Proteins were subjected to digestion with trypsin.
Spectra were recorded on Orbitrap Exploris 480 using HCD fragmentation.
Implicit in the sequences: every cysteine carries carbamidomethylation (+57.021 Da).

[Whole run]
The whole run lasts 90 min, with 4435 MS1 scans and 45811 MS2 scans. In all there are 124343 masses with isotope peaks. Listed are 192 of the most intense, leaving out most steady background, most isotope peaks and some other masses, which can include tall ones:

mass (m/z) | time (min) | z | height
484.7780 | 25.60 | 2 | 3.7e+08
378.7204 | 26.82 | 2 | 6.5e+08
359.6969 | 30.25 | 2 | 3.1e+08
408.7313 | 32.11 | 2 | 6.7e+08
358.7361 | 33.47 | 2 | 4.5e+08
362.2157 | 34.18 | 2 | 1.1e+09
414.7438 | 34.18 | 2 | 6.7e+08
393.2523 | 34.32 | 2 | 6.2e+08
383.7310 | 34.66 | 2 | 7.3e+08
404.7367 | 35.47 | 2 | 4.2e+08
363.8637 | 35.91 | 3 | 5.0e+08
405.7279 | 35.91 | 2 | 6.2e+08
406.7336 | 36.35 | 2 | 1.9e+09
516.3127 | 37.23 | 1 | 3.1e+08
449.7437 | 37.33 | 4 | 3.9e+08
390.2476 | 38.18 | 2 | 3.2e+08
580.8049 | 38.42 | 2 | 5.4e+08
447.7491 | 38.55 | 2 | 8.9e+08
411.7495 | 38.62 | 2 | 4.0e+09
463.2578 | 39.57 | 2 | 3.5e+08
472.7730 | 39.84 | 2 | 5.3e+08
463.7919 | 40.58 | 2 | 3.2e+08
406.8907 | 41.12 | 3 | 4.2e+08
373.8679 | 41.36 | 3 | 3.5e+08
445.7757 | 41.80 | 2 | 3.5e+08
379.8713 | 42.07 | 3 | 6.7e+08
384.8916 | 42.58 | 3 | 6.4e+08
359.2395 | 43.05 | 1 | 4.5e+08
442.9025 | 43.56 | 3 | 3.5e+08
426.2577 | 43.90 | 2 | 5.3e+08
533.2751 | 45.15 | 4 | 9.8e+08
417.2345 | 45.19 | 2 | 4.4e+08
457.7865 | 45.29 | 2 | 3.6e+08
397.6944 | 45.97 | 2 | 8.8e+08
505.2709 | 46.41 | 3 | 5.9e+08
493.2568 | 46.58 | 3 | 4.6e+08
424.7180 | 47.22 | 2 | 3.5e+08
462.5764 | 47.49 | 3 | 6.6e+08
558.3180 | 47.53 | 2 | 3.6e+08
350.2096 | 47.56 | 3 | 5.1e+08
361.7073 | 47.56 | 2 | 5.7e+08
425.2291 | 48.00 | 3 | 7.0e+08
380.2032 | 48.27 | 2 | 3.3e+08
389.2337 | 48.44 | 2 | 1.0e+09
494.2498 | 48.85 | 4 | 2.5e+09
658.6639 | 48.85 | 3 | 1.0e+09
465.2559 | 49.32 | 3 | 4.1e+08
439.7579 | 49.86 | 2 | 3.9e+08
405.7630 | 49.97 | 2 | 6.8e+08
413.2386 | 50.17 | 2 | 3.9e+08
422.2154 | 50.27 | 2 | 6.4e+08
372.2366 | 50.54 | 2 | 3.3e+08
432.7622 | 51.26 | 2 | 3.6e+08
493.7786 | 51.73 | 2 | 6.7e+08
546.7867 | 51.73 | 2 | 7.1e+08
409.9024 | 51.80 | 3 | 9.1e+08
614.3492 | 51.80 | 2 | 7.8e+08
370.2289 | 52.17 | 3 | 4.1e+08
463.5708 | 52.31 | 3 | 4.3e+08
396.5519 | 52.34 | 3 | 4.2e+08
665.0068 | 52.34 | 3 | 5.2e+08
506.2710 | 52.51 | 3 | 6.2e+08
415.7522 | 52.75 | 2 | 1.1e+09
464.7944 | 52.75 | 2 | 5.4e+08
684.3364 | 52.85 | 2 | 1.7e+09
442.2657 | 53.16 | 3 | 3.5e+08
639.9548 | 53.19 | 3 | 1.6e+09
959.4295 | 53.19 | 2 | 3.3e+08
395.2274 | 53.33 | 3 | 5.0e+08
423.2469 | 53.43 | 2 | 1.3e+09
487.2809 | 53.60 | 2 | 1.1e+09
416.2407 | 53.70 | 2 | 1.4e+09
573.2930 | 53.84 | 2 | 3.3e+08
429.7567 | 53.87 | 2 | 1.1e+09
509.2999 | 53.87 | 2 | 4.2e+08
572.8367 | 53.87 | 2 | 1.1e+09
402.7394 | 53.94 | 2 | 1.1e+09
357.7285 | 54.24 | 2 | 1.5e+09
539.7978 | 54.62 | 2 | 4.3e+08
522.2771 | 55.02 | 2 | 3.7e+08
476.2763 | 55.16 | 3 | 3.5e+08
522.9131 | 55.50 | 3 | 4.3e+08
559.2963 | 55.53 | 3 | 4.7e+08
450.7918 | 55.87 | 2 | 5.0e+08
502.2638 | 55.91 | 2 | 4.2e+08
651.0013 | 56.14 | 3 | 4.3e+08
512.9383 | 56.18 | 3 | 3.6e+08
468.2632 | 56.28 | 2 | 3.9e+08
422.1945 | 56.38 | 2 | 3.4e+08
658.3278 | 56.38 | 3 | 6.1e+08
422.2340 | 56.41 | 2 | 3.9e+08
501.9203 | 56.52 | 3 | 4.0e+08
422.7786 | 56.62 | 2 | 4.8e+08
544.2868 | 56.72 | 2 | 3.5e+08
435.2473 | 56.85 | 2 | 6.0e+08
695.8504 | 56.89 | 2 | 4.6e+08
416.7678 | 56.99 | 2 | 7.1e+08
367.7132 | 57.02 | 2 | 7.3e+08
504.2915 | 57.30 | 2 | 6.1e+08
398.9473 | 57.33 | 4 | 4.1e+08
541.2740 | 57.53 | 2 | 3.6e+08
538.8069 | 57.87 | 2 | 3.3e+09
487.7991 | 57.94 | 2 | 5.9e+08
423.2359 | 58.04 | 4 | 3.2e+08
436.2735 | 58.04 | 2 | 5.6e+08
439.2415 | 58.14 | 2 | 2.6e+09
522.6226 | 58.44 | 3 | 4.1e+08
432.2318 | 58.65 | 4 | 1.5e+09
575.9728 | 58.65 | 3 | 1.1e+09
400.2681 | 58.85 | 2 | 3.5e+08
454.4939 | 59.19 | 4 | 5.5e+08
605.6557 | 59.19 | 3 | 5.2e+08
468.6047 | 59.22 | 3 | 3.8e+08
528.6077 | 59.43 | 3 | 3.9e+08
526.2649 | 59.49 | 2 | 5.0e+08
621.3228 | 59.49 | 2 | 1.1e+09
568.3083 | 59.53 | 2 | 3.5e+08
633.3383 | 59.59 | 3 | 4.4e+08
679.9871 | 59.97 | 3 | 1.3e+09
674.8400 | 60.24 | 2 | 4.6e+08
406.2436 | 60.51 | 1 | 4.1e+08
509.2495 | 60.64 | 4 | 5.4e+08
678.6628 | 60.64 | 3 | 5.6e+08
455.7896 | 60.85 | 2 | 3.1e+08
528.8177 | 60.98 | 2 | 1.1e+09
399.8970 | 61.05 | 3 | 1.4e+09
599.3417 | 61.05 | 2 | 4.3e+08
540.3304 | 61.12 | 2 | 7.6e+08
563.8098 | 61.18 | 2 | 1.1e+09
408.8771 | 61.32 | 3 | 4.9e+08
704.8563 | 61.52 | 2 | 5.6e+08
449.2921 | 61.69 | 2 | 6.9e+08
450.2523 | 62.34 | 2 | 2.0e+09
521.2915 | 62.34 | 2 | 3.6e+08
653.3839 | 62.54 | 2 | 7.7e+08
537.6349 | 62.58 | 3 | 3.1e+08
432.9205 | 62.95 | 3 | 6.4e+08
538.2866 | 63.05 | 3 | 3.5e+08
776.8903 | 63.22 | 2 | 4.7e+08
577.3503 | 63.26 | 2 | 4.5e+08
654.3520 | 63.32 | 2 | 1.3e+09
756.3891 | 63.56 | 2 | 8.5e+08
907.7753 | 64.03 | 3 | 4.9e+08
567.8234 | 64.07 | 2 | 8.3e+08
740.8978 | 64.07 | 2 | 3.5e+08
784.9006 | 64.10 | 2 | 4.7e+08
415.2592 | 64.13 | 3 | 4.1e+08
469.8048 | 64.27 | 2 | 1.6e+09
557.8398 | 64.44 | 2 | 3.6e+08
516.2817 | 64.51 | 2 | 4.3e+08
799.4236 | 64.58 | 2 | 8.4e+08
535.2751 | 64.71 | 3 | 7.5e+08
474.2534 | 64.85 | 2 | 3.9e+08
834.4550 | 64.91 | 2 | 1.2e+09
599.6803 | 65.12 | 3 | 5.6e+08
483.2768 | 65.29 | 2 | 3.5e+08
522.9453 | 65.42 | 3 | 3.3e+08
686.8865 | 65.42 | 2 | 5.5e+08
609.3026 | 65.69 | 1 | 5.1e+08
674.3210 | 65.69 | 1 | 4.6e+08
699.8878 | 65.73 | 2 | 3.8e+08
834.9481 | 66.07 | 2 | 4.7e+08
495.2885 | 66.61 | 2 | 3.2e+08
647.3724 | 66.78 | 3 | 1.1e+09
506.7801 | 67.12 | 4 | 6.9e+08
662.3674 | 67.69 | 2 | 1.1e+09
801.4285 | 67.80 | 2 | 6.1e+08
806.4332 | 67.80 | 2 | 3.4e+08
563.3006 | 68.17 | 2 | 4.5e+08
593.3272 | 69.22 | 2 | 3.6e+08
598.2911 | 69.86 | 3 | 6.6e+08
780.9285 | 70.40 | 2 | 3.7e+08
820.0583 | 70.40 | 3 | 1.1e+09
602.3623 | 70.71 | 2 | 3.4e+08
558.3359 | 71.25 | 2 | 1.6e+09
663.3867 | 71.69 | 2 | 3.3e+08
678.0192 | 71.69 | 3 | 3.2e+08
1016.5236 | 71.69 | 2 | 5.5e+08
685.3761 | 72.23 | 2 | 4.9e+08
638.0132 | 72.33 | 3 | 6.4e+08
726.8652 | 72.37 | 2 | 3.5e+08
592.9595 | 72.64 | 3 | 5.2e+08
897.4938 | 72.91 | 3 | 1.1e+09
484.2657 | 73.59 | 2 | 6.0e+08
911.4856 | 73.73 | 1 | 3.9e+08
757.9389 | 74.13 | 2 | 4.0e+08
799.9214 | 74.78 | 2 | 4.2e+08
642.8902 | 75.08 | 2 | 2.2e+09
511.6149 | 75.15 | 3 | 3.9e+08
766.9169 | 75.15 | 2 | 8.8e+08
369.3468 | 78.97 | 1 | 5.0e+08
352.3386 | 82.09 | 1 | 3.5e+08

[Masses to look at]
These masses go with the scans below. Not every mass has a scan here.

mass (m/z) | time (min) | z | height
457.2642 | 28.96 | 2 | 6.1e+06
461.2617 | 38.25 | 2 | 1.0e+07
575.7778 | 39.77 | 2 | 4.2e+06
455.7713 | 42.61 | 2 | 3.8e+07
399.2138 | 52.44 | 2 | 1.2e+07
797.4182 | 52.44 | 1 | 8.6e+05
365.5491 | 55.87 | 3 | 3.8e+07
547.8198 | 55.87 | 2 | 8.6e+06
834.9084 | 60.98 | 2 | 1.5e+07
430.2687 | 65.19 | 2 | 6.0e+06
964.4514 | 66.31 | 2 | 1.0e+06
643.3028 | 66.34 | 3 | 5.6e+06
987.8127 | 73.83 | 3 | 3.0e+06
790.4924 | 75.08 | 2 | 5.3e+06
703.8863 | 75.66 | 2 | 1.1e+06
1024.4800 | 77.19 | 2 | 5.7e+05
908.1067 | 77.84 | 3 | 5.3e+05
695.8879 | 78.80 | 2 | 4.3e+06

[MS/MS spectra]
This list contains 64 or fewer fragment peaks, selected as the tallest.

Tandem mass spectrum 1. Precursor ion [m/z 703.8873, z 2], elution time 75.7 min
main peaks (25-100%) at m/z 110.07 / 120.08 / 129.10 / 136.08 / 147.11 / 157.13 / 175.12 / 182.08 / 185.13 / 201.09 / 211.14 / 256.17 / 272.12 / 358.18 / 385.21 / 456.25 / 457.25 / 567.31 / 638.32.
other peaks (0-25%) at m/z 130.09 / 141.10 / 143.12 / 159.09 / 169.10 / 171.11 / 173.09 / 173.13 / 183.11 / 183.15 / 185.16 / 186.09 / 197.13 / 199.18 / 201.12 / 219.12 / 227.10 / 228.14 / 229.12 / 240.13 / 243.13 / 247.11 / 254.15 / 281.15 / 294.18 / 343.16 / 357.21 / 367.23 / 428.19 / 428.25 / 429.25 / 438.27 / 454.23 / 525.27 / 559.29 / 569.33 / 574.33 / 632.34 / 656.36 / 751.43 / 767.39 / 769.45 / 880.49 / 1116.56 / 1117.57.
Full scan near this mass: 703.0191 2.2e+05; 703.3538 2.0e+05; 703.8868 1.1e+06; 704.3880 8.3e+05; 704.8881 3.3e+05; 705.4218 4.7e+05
Plausible peptides:
* AIAEAISLPLM[Oxidation]VY, 99%
Assignments: 358.18: internal PLM[Oxidation]; 136.08: imm Y; 157.13: a2; 185.13: b2; 457.25: internal PLM[Oxidation]V; 272.12: internal AEA; 385.21: b4; 456.25: b5; 182.08: y1; 256.17: b3; 574.33: y5-CH4SO; 281.15: y2; 751.43: b8-H2O; 428.19: y3; 656.36: b7; 769.45: b8; 569.33: b6; 357.21: a4

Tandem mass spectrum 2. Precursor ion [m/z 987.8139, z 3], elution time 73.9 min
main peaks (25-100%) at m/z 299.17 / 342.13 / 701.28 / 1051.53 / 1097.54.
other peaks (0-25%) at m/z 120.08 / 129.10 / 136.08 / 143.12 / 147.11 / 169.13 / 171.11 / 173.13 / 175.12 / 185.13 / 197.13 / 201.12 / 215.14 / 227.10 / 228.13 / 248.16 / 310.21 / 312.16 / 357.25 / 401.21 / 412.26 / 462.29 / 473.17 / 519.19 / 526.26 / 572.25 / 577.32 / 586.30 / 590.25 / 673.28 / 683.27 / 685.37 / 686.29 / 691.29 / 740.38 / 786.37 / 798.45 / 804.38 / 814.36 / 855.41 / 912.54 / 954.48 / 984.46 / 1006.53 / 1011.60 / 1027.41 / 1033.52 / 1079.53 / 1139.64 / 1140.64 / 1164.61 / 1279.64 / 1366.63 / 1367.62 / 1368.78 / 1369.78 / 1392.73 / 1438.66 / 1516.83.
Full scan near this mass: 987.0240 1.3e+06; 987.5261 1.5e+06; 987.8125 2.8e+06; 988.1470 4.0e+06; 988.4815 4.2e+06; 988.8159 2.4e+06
Plausible peptides:
* AVQIGGPSGGCLPEDMLDLPVDYDTLTK, 99%
Assignments: 1051.53: y9; 342.13: internal PED; 299.17: b3; 701.28: internal PEDMLD; 1097.54: b12; 1279.64: y11; 855.41: y7; 197.13: internal PV; 526.26: y9^2+; 169.13: internal PV-CO; 1164.61: y10; 590.25: internal PVDYD; 984.46: b11; 740.38: y6; 171.11: b2; 312.16: internal PVD; 227.10: internal PE; 954.48: y8; 147.11: y1; 462.29: y4; 473.17: internal PEDM; 129.10: y1-H2O; 143.12: a2; 1392.73: y12; 248.16: y2; 136.08: imm Y; 310.21: internal LPV; 577.32: y5; 412.26: b4; 1033.52: y9-H2O; 215.14: internal TL; 572.25: internal PSGGCL; 691.29: internal PVDYDT; 228.13: internal VQ; 1079.53: b12-H2O; 1438.66: b15

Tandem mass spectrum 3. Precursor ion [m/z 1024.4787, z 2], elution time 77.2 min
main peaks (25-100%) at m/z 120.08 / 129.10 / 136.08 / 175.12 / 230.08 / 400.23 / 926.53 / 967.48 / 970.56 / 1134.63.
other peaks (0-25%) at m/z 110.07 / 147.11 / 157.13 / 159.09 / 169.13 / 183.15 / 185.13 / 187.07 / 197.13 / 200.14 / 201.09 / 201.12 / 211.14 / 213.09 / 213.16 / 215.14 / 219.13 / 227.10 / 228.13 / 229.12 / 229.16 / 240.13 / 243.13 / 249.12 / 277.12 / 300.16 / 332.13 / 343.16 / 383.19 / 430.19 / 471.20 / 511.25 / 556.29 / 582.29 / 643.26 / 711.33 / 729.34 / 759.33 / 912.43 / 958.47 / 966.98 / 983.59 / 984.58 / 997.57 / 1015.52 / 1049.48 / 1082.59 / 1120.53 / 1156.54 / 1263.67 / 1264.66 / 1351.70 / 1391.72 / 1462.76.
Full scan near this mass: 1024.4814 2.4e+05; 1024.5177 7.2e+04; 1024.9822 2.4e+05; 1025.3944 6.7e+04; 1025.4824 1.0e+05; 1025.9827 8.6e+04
Plausible peptides:
* EGLTQAEIDQAMEAINDSI, 90%
Assignments: 201.12: y2-H2O; 1156.54: b11; 383.19: b4-H2O; 729.34: b7; 219.13: y2; 582.29: b6-H2O; 511.25: b5-H2O; 430.19: y4-H2O; 711.33: b7-H2O; 300.16: b3; 187.07: b2

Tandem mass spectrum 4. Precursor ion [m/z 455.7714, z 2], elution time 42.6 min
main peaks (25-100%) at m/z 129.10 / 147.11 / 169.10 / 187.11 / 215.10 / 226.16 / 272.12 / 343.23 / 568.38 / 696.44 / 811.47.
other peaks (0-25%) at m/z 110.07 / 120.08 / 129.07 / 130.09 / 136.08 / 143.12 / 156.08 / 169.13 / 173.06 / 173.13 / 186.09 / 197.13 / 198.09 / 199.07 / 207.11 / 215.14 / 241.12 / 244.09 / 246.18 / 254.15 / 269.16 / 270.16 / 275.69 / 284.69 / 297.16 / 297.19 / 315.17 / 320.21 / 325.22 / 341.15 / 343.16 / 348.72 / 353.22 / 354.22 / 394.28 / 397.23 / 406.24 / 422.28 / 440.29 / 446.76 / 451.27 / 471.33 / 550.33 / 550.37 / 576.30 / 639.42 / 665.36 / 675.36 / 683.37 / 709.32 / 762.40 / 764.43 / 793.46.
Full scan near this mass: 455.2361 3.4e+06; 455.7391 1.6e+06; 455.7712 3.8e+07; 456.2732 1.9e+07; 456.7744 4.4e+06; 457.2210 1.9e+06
Plausible peptides:
* VDGAPKPVK, 99%
Assignments: 811.47: y8; 343.23: y3; 568.38: y5; 226.16: internal PK; 696.44: y7; 272.12: b3; 215.10: b2; 187.11: a2; 147.11: y1; 129.10: y1-H2O; 169.10: internal AP; 406.24: y8^2+; 130.09: y1-NH3; 422.28: internal PKPV; 284.69: y5^2+; 348.72: y7^2+; 244.09: internal DGA; 315.17: a4; 173.06: internal DG; 325.22: y3-H2O; 793.46: y8-H2O; 471.33: y4; 665.36: b7; 639.42: y6; 197.13: internal PV; 169.13: internal PV-CO; 343.16: b4; 246.18: y2; 129.07: internal GA; 320.21: y6^2+; 354.22: internal GAPK; 764.43: b8; 446.76: precursor-H2O^2+; 341.15: internal DGAP; 397.23: y8-H2O^2+

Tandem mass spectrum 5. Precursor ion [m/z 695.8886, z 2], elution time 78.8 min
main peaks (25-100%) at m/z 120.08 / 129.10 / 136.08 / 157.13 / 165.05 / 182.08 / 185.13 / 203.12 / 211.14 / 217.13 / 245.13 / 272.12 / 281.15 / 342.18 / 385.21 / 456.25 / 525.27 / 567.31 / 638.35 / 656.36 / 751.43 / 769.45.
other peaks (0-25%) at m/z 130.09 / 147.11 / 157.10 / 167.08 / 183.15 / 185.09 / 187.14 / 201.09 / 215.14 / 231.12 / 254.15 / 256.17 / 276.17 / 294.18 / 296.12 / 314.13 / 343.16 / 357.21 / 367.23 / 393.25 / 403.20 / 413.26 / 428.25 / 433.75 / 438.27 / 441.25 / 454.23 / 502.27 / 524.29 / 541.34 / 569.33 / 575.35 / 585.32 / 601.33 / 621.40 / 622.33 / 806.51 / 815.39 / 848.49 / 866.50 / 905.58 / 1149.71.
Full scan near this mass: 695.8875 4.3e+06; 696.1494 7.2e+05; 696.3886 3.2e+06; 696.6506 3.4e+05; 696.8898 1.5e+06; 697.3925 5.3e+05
Against scan 1, this peptide measures about 16.00 Da lighter. The peaks in common include scan 1's b3, b4, b5, b6, b7, b8, y1 and y2.
Plausible peptides:
* AIAEAISLPLMVY, 99%
Assignments: 638.35: b7-H2O; 182.08: y1; 157.13: a2; 751.43: b8-H2O; 281.15: y2; 211.14: internal LP; 456.25: b5; 185.13: b2; 342.18: internal PLM; 136.08: imm Y; 272.12: internal AEA; 656.36: b7; 203.12: internal MV-CO; 769.45: b8; 385.21: b4; 256.17: b3; 231.12: internal MV; 441.25: internal PLMV; 569.33: b6; 622.33: y5; 183.15: internal LP-CO; 201.09: internal AE; 357.21: a4; 866.50: b9; 428.25: a5; 541.34: a6; 848.49: b9-H2O

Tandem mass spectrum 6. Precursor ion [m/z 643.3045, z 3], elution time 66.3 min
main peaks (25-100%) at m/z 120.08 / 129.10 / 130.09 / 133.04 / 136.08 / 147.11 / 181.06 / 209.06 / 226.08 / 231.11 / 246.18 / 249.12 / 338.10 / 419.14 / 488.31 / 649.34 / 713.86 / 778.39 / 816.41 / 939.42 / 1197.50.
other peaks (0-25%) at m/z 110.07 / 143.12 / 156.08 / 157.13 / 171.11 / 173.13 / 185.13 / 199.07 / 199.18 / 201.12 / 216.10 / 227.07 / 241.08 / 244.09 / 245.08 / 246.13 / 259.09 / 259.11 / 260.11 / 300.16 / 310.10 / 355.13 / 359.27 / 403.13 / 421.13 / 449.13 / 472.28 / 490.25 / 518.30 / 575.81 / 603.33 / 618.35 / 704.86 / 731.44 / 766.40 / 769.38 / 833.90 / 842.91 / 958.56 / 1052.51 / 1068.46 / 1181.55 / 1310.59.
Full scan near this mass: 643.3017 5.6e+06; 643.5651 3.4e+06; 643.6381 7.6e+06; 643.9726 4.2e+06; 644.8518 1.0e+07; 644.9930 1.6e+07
Plausible peptides:
* ENEEEFDRIYDELVK, 99%
Assignments: 147.11: y1; 120.08: imm F; 129.10: y1-H2O; 246.18: y2; 649.34: y10^2+; 713.86: y11^2+; 130.09: y1-NH3; 226.08: b2-H2O; 136.08: imm Y; 778.39: y12^2+; 488.31: y4; 518.30: y8^2+; 842.91: y13^2+; 575.81: y9^2+; 241.08: internal EE-H2O; 244.09: b2; 766.40: y6; 355.13: b3-H2O; 603.33: y5; 769.38: y12-H2O^2+; 216.10: a2; 704.86: y11-H2O^2+; 359.27: y3; 259.09: internal EE; 833.90: y13-H2O^2+; 245.08: internal DE; 227.07: b2-NH3

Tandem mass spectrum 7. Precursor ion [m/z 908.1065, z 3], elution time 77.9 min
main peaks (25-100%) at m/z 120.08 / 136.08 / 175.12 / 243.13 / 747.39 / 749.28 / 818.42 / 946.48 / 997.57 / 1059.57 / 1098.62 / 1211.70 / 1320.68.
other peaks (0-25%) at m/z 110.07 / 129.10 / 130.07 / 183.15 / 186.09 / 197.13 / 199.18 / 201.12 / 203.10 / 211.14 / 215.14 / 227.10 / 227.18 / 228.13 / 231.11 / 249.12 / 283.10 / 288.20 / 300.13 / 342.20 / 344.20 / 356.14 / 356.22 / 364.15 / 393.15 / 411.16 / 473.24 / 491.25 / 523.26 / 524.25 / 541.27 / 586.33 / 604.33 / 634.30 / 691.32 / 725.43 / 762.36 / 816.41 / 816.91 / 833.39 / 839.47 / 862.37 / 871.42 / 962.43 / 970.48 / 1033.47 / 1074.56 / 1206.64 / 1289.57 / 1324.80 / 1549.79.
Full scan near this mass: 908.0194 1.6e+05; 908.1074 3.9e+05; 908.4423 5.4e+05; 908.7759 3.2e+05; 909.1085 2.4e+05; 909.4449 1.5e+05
Plausible peptides:
* EN[Deamidated]RLEDIVTFDLELAEAAGECGLR selected as M+1, 80%
Assignments: 120.08: imm F; 175.12: y1; 691.32: y6; 634.30: y5; 1033.47: y10; 962.43: y9; 288.20: y2; 970.48: b8; 249.12: b4-NH3^2+; 762.36: y7; 833.39: y8; 871.42: b7

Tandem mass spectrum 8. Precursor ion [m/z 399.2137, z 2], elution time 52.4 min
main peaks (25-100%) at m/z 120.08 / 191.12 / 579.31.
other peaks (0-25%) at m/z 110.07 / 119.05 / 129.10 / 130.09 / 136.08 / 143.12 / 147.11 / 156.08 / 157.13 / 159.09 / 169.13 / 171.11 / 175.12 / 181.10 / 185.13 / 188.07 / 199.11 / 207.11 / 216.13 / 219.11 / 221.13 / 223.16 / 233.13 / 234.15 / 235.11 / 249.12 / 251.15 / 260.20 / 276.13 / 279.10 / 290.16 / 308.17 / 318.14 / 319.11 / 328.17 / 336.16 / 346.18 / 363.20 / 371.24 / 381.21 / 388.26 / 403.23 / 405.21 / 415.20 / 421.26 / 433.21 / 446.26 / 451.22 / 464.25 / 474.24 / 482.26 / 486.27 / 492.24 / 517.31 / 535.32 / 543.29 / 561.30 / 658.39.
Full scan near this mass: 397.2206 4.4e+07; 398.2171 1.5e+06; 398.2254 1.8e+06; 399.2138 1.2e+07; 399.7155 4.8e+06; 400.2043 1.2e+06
Plausible peptides:
* AFPTFSK, 95%
Assignments: 120.08: imm F; 191.12: a2; 579.31: y5; 381.21: y3; 290.16: y5^2+; 482.26: y4; 129.10: y1-H2O; 234.15: y2; 147.11: y1; 181.10: internal PT-H2O; 328.17: internal FPT-H2O; 199.11: internal PT; 219.11: b2; 130.09: y1-NH3; 561.30: y5-H2O; 171.11: internal PT-CO; 346.18: internal FPT; 433.21: internal PTFS; 464.25: y4-H2O; 216.13: y2-H2O; 363.20: y3-H2O; 235.11: internal FS; 221.13: internal TF-CO; 249.12: internal TF; 207.11: internal FS-CO; 336.16: internal TFS; 318.14: internal TFS-H2O

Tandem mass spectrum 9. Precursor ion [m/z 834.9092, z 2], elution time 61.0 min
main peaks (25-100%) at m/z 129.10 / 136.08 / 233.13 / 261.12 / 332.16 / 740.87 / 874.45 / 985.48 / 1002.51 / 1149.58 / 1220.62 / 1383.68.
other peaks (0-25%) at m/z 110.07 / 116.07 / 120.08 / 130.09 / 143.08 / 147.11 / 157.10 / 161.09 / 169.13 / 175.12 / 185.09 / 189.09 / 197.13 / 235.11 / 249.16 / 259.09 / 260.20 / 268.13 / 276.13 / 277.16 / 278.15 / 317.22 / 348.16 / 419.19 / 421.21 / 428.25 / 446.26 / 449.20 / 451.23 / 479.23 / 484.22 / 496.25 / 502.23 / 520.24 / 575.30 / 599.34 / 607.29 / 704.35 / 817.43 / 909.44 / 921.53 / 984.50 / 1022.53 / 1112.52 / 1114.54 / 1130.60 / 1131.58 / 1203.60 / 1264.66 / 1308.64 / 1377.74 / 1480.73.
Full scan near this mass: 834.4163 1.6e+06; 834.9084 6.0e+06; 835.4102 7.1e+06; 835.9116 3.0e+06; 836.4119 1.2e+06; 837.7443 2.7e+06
Plausible peptides:
* TSPYAFQGLEEEGLK, 99%
Assignments: 874.45: y8; 233.13: internal PY-CO; 1220.62: y11; 1149.58: y10; 261.12: internal PY; 332.16: internal PYA; 985.48: y9-NH3; 740.87: y13^2+; 1002.51: y9; 136.08: imm Y; 129.10: y1-H2O; 1383.68: y12; 161.09: a2; 575.30: y5; 704.35: y6; 317.22: y3; 147.11: y1; 446.26: y4; 120.08: imm F; 268.13: b3-H2O; 479.23: internal PYAF; 817.43: y7; 189.09: b2; 1480.73: y13; 607.29: internal PYAFQ; 984.50: y9-H2O; 130.09: y1-NH3; 502.23: b5-H2O; 419.19: internal SPYA; 348.16: internal SPY; 276.13: internal FQ; 520.24: b5; 421.21: a4; 235.11: internal YA; 1203.60: y11-NH3; 449.20: b4; 260.20: y2; 185.09: internal SP; 157.10: internal SP-CO; 428.25: y4-H2O; 259.09: internal EE

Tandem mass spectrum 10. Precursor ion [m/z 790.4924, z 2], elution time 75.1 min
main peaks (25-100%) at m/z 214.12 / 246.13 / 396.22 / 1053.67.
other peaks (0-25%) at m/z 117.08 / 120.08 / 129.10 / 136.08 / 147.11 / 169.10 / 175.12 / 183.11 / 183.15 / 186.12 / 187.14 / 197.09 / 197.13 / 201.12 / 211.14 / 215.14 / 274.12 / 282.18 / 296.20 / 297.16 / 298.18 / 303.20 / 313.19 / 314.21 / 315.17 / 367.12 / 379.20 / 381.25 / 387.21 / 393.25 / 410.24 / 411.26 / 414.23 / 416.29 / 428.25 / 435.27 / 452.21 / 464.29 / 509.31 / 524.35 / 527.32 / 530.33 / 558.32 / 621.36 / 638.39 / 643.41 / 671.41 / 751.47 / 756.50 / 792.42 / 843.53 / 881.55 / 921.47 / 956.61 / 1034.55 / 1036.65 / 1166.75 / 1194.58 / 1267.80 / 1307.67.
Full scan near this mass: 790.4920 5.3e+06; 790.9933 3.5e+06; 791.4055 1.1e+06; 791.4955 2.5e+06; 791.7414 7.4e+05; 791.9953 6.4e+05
Plausible peptides:
* VNVTLPISLINIGVK, 99%
Assignments: 1053.67: y10; 214.12: b2; 396.22: b4-H2O; 297.16: internal NVT-H2O; 530.33: y5; 843.53: y8; 313.19: b3; 414.23: b4; 638.39: internal PISLIN; 1267.80: y12; 183.15: internal LP-CO; 186.12: a2; 428.25: internal NVTL; 296.20: internal VTL-H2O; 211.14: internal LP; 1166.75: y11; 643.41: y6; 201.12: internal VT; 411.26: internal VTLP; 524.35: internal PISLI; 197.09: b2-NH3; 509.31: b5-H2O; 129.10: y1-H2O; 215.14: internal TL; 527.32: b5; 315.17: internal NVT; 197.13: internal TL-H2O; 416.29: y4; 147.11: y1; 303.20: y3; 756.50: y7; 183.11: internal VT-H2O; 956.61: y9; 298.18: internal PIS; 314.21: internal VTL; 187.14: internal TL-CO

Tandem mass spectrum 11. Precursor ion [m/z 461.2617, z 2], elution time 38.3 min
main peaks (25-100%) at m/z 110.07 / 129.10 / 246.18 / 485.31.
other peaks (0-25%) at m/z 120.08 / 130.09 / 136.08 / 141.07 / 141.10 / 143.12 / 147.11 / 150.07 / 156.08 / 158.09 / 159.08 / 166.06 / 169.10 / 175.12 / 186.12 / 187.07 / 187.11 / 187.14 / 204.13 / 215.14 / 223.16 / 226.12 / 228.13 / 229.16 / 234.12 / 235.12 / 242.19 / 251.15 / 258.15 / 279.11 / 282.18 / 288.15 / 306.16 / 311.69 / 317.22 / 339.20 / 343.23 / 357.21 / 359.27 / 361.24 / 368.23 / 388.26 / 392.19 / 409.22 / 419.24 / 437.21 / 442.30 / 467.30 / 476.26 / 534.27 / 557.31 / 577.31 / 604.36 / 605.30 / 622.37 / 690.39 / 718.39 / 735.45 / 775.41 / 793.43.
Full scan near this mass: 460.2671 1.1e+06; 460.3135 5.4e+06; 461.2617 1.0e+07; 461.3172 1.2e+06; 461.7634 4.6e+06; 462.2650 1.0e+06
Plausible peptides:
* GEIHPALGK, 99%
Assignments: 129.10: y1-H2O; 485.31: y5; 110.07: imm H; 204.13: y2; 437.21: b4; 147.11: y1; 130.09: y1-NH3; 622.37: y6; 409.22: a4; 317.22: y3; 187.07: b2; 169.10: internal PA; 159.08: a2; 311.69: y6^2+; 388.26: y4; 251.15: internal IH; 605.30: b6; 282.18: internal PAL; 186.12: y2-H2O; 235.12: internal HP; 223.16: internal IH-CO; 735.45: y7; 339.20: internal PALG; 718.39: b7; 141.10: internal PA-CO; 368.23: y7^2+; 419.24: internal IHPA; 775.41: b8; 690.39: a7; 187.11: y2-NH3; 577.31: a6; 306.16: internal HPA; 534.27: b5

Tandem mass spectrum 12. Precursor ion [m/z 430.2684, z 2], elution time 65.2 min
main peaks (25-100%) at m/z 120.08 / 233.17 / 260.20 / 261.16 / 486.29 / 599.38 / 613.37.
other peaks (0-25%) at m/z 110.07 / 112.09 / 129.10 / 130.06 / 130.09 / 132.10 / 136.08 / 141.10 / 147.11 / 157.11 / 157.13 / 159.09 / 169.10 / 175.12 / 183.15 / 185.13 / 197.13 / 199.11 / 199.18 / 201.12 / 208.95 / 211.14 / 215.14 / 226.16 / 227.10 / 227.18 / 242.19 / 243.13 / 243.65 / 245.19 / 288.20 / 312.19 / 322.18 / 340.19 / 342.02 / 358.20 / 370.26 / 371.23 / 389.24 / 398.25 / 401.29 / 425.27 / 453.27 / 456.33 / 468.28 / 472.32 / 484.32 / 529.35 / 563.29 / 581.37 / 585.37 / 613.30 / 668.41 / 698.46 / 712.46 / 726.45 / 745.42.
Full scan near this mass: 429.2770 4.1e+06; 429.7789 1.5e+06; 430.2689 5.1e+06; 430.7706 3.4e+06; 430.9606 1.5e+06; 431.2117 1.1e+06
Plausible peptides:
* FLLPELK, 98%
Assignments: 120.08: imm F; 233.17: a2; 486.29: y4; 599.38: y5; 260.20: y2; 261.16: b2; 340.19: internal LPE; 227.10: internal PE; 129.10: y1-H2O; 147.11: y1; 712.46: y6; 581.37: y5-H2O; 453.27: internal LLPE; 199.18: internal LL-CO; 371.23: y3-H2O; 389.24: y3; 211.14: internal LP; 130.09: y1-NH3; 183.15: internal LP-CO; 199.11: internal PE-CO; 242.19: y2-H2O; 227.18: internal LL; 243.13: internal EL; 322.18: internal LPE-H2O; 468.28: y4-H2O; 215.14: internal EL-CO; 243.65: y4^2+

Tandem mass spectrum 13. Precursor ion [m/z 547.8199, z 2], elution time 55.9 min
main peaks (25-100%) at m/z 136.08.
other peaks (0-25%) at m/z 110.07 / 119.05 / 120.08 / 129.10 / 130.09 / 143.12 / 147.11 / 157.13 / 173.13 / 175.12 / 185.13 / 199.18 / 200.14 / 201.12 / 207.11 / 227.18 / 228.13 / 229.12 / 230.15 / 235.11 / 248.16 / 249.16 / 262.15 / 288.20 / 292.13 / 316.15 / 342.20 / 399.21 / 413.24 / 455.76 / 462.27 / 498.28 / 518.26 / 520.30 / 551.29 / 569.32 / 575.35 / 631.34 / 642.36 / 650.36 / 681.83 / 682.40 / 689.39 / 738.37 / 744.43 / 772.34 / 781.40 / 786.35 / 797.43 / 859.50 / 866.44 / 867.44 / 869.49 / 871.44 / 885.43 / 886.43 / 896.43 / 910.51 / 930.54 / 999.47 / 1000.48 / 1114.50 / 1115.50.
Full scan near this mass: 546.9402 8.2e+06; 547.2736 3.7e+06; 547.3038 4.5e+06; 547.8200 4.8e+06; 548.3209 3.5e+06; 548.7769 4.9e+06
Plausible peptides:
* ALLDLAVHSR, 99%
Assignments: 797.43: y7; 157.13: a2; 910.51: y8; 569.32: y5; 185.13: b2; 682.40: y6; 175.12: y1; 110.07: imm H; 498.28: y4; 399.21: y3; 413.24: b4; 342.20: internal LLD; 262.15: y2; 455.76: y8^2+
Further peaks fit a co-eluting peptide: YAGLNLTVSR [z=2] - 235.11: b2; 292.13: b3; 462.27: y4; 575.35: y5; 689.39: y6; 859.50: y8; 930.54: y9

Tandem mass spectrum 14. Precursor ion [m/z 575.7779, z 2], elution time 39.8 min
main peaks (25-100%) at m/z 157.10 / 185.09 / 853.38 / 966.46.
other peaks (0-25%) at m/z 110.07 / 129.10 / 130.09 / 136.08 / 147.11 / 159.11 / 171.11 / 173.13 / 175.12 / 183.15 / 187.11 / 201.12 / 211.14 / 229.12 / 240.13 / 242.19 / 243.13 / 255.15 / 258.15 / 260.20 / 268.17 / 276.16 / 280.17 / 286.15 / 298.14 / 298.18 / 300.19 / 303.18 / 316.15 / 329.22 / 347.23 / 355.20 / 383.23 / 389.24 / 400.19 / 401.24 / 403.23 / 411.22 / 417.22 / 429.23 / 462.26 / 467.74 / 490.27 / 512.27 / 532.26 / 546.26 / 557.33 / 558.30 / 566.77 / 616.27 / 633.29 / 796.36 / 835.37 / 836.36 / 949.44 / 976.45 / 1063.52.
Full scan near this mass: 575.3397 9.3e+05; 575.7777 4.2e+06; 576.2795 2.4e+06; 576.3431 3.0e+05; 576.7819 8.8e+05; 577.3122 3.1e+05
Plausible peptides:
* SPIGYSENQR, 99%
Assignments: 853.38: y7; 966.46: y8; 157.10: a2; 185.09: b2; 633.29: y5; 796.36: y6; 183.15: internal PI-CO; 280.17: b3-H2O; 417.22: y3; 355.20: b4; 175.12: y1; 532.26: y9^2+; 136.08: imm Y; 211.14: internal PI; 546.26: y4; 298.18: b3; 836.36: y7-NH3; 268.17: internal PIG; 835.37: y7-H2O; 400.19: y3-NH3; 949.44: y8-NH3; 303.18: y2; 286.15: y2-NH3; 566.77: precursor-H2O^2+; 616.27: y5-NH3; 171.11: internal IG; 1063.52: y9

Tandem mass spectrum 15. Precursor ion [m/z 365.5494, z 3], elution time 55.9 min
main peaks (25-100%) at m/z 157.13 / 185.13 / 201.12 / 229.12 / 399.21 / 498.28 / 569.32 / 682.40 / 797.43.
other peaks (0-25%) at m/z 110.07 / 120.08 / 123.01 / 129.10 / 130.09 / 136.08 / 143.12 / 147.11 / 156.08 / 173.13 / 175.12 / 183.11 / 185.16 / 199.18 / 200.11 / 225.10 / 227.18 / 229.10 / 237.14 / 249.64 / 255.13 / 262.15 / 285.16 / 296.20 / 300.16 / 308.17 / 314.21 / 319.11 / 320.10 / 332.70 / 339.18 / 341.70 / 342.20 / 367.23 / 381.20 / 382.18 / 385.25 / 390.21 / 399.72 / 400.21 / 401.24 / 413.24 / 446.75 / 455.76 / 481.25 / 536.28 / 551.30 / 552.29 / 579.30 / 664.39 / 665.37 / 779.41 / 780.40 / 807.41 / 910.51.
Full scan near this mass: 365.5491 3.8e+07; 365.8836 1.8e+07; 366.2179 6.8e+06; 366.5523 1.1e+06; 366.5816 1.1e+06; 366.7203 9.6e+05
The same neutral mass as scan 13, at another charge and at about the same time. Shared peaks include that scan's y2, y3, y4, y5, y6, y7, y8 and y8^2+.
Plausible peptides:
* ALLDLAVHSR, 99%
Assignments: 157.13: a2; 569.32: y5; 399.21: y3; 498.28: y4; 797.43: y7; 201.12: internal LD-CO; 229.12: internal LD; 682.40: y6; 185.13: b2; 342.20: internal LLD; 341.70: y6^2+; 285.16: y5^2+; 262.15: y2; 300.16: internal DLA; 199.18: internal LL-CO; 200.11: y3^2+; 175.12: y1; 249.64: y4^2+; 110.07: imm H; 455.76: y8^2+; 382.18: y3-NH3; 552.29: y5-NH3; 413.24: b4; 227.18: internal LL; 237.14: internal VH; 481.25: y4-NH3; 780.40: y7-NH3; 308.17: internal AVH; 665.37: y6-NH3; 551.30: y5-H2O; 381.20: y3-H2O; 910.51: y8; 779.41: y7-H2O; 390.21: y7-H2O^2+; 225.10: internal HS; 385.25: a4; 664.39: y6-H2O; 446.75: y8-H2O^2+; 332.70: y6-H2O^2+

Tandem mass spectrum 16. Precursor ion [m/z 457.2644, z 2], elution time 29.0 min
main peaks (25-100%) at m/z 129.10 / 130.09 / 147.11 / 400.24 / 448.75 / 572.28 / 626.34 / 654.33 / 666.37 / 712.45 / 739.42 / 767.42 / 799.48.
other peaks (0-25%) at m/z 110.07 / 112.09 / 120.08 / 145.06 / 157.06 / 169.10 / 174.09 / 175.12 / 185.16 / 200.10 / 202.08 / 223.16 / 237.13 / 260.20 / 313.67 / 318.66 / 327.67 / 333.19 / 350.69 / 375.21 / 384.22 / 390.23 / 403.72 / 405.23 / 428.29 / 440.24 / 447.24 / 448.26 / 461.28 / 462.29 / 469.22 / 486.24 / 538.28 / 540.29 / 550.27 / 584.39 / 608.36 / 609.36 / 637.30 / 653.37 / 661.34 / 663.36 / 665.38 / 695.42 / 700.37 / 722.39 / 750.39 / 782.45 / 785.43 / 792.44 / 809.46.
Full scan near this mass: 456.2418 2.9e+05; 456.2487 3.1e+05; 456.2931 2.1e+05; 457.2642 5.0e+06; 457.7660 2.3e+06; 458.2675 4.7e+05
Plausible peptides:
* NSQRPAIK, 99%
Assignments: 147.11: y1; 129.10: y1-H2O; 739.42: a7; 654.33: b6; 130.09: y1-NH3; 767.42: b7; 712.45: y6; 400.24: y7^2+; 799.48: y7; 448.75: precursor-NH3^2+; 626.34: a6; 486.24: b4; 174.09: a2; 637.30: b6-NH3; 428.29: y4; 260.20: y2; 584.39: y5; 750.39: b7-NH3; 202.08: b2; 448.26: precursor-H2O^2+; 327.67: b6^2+; 695.42: y6-NH3; 375.21: b7-H2O^2+; 384.22: b7^2+; 469.22: b4-NH3; 169.10: internal PA; 782.45: y7-NH3; 112.09: imm R-NH3; 318.66: b6-H2O^2+

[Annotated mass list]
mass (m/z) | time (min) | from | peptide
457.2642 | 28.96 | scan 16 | NSQRPAIK
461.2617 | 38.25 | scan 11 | GEIHPALGK
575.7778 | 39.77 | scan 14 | SPIGYSENQR
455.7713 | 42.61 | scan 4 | VDGAPKPVK
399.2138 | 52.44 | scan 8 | AFPTFSK
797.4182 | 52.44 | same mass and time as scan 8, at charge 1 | AFPTFSK
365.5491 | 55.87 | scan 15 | ALLDLAVHSR
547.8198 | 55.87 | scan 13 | ALLDLAVHSR
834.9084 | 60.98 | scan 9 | TSPYAFQGLEEEGLK
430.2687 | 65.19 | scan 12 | FLLPELK
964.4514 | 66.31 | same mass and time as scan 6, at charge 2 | ENEEEFDRIYDELVK
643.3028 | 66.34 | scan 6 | ENEEEFDRIYDELVK
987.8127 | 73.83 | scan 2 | AVQIGGPSGGCLPEDMLDLPVDYDTLTK
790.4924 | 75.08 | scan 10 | VNVTLPISLINIGVK
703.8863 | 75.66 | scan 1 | AIAEAISLPLM[Oxidation]VY
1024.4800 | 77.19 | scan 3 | EGLTQAEIDQAMEAINDSI
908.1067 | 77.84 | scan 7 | EN[Deamidated]RLEDIVTFDLELAEAAGECGLR selected as M+1 (uncertain)
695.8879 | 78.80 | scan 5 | AIAEAISLPLMVY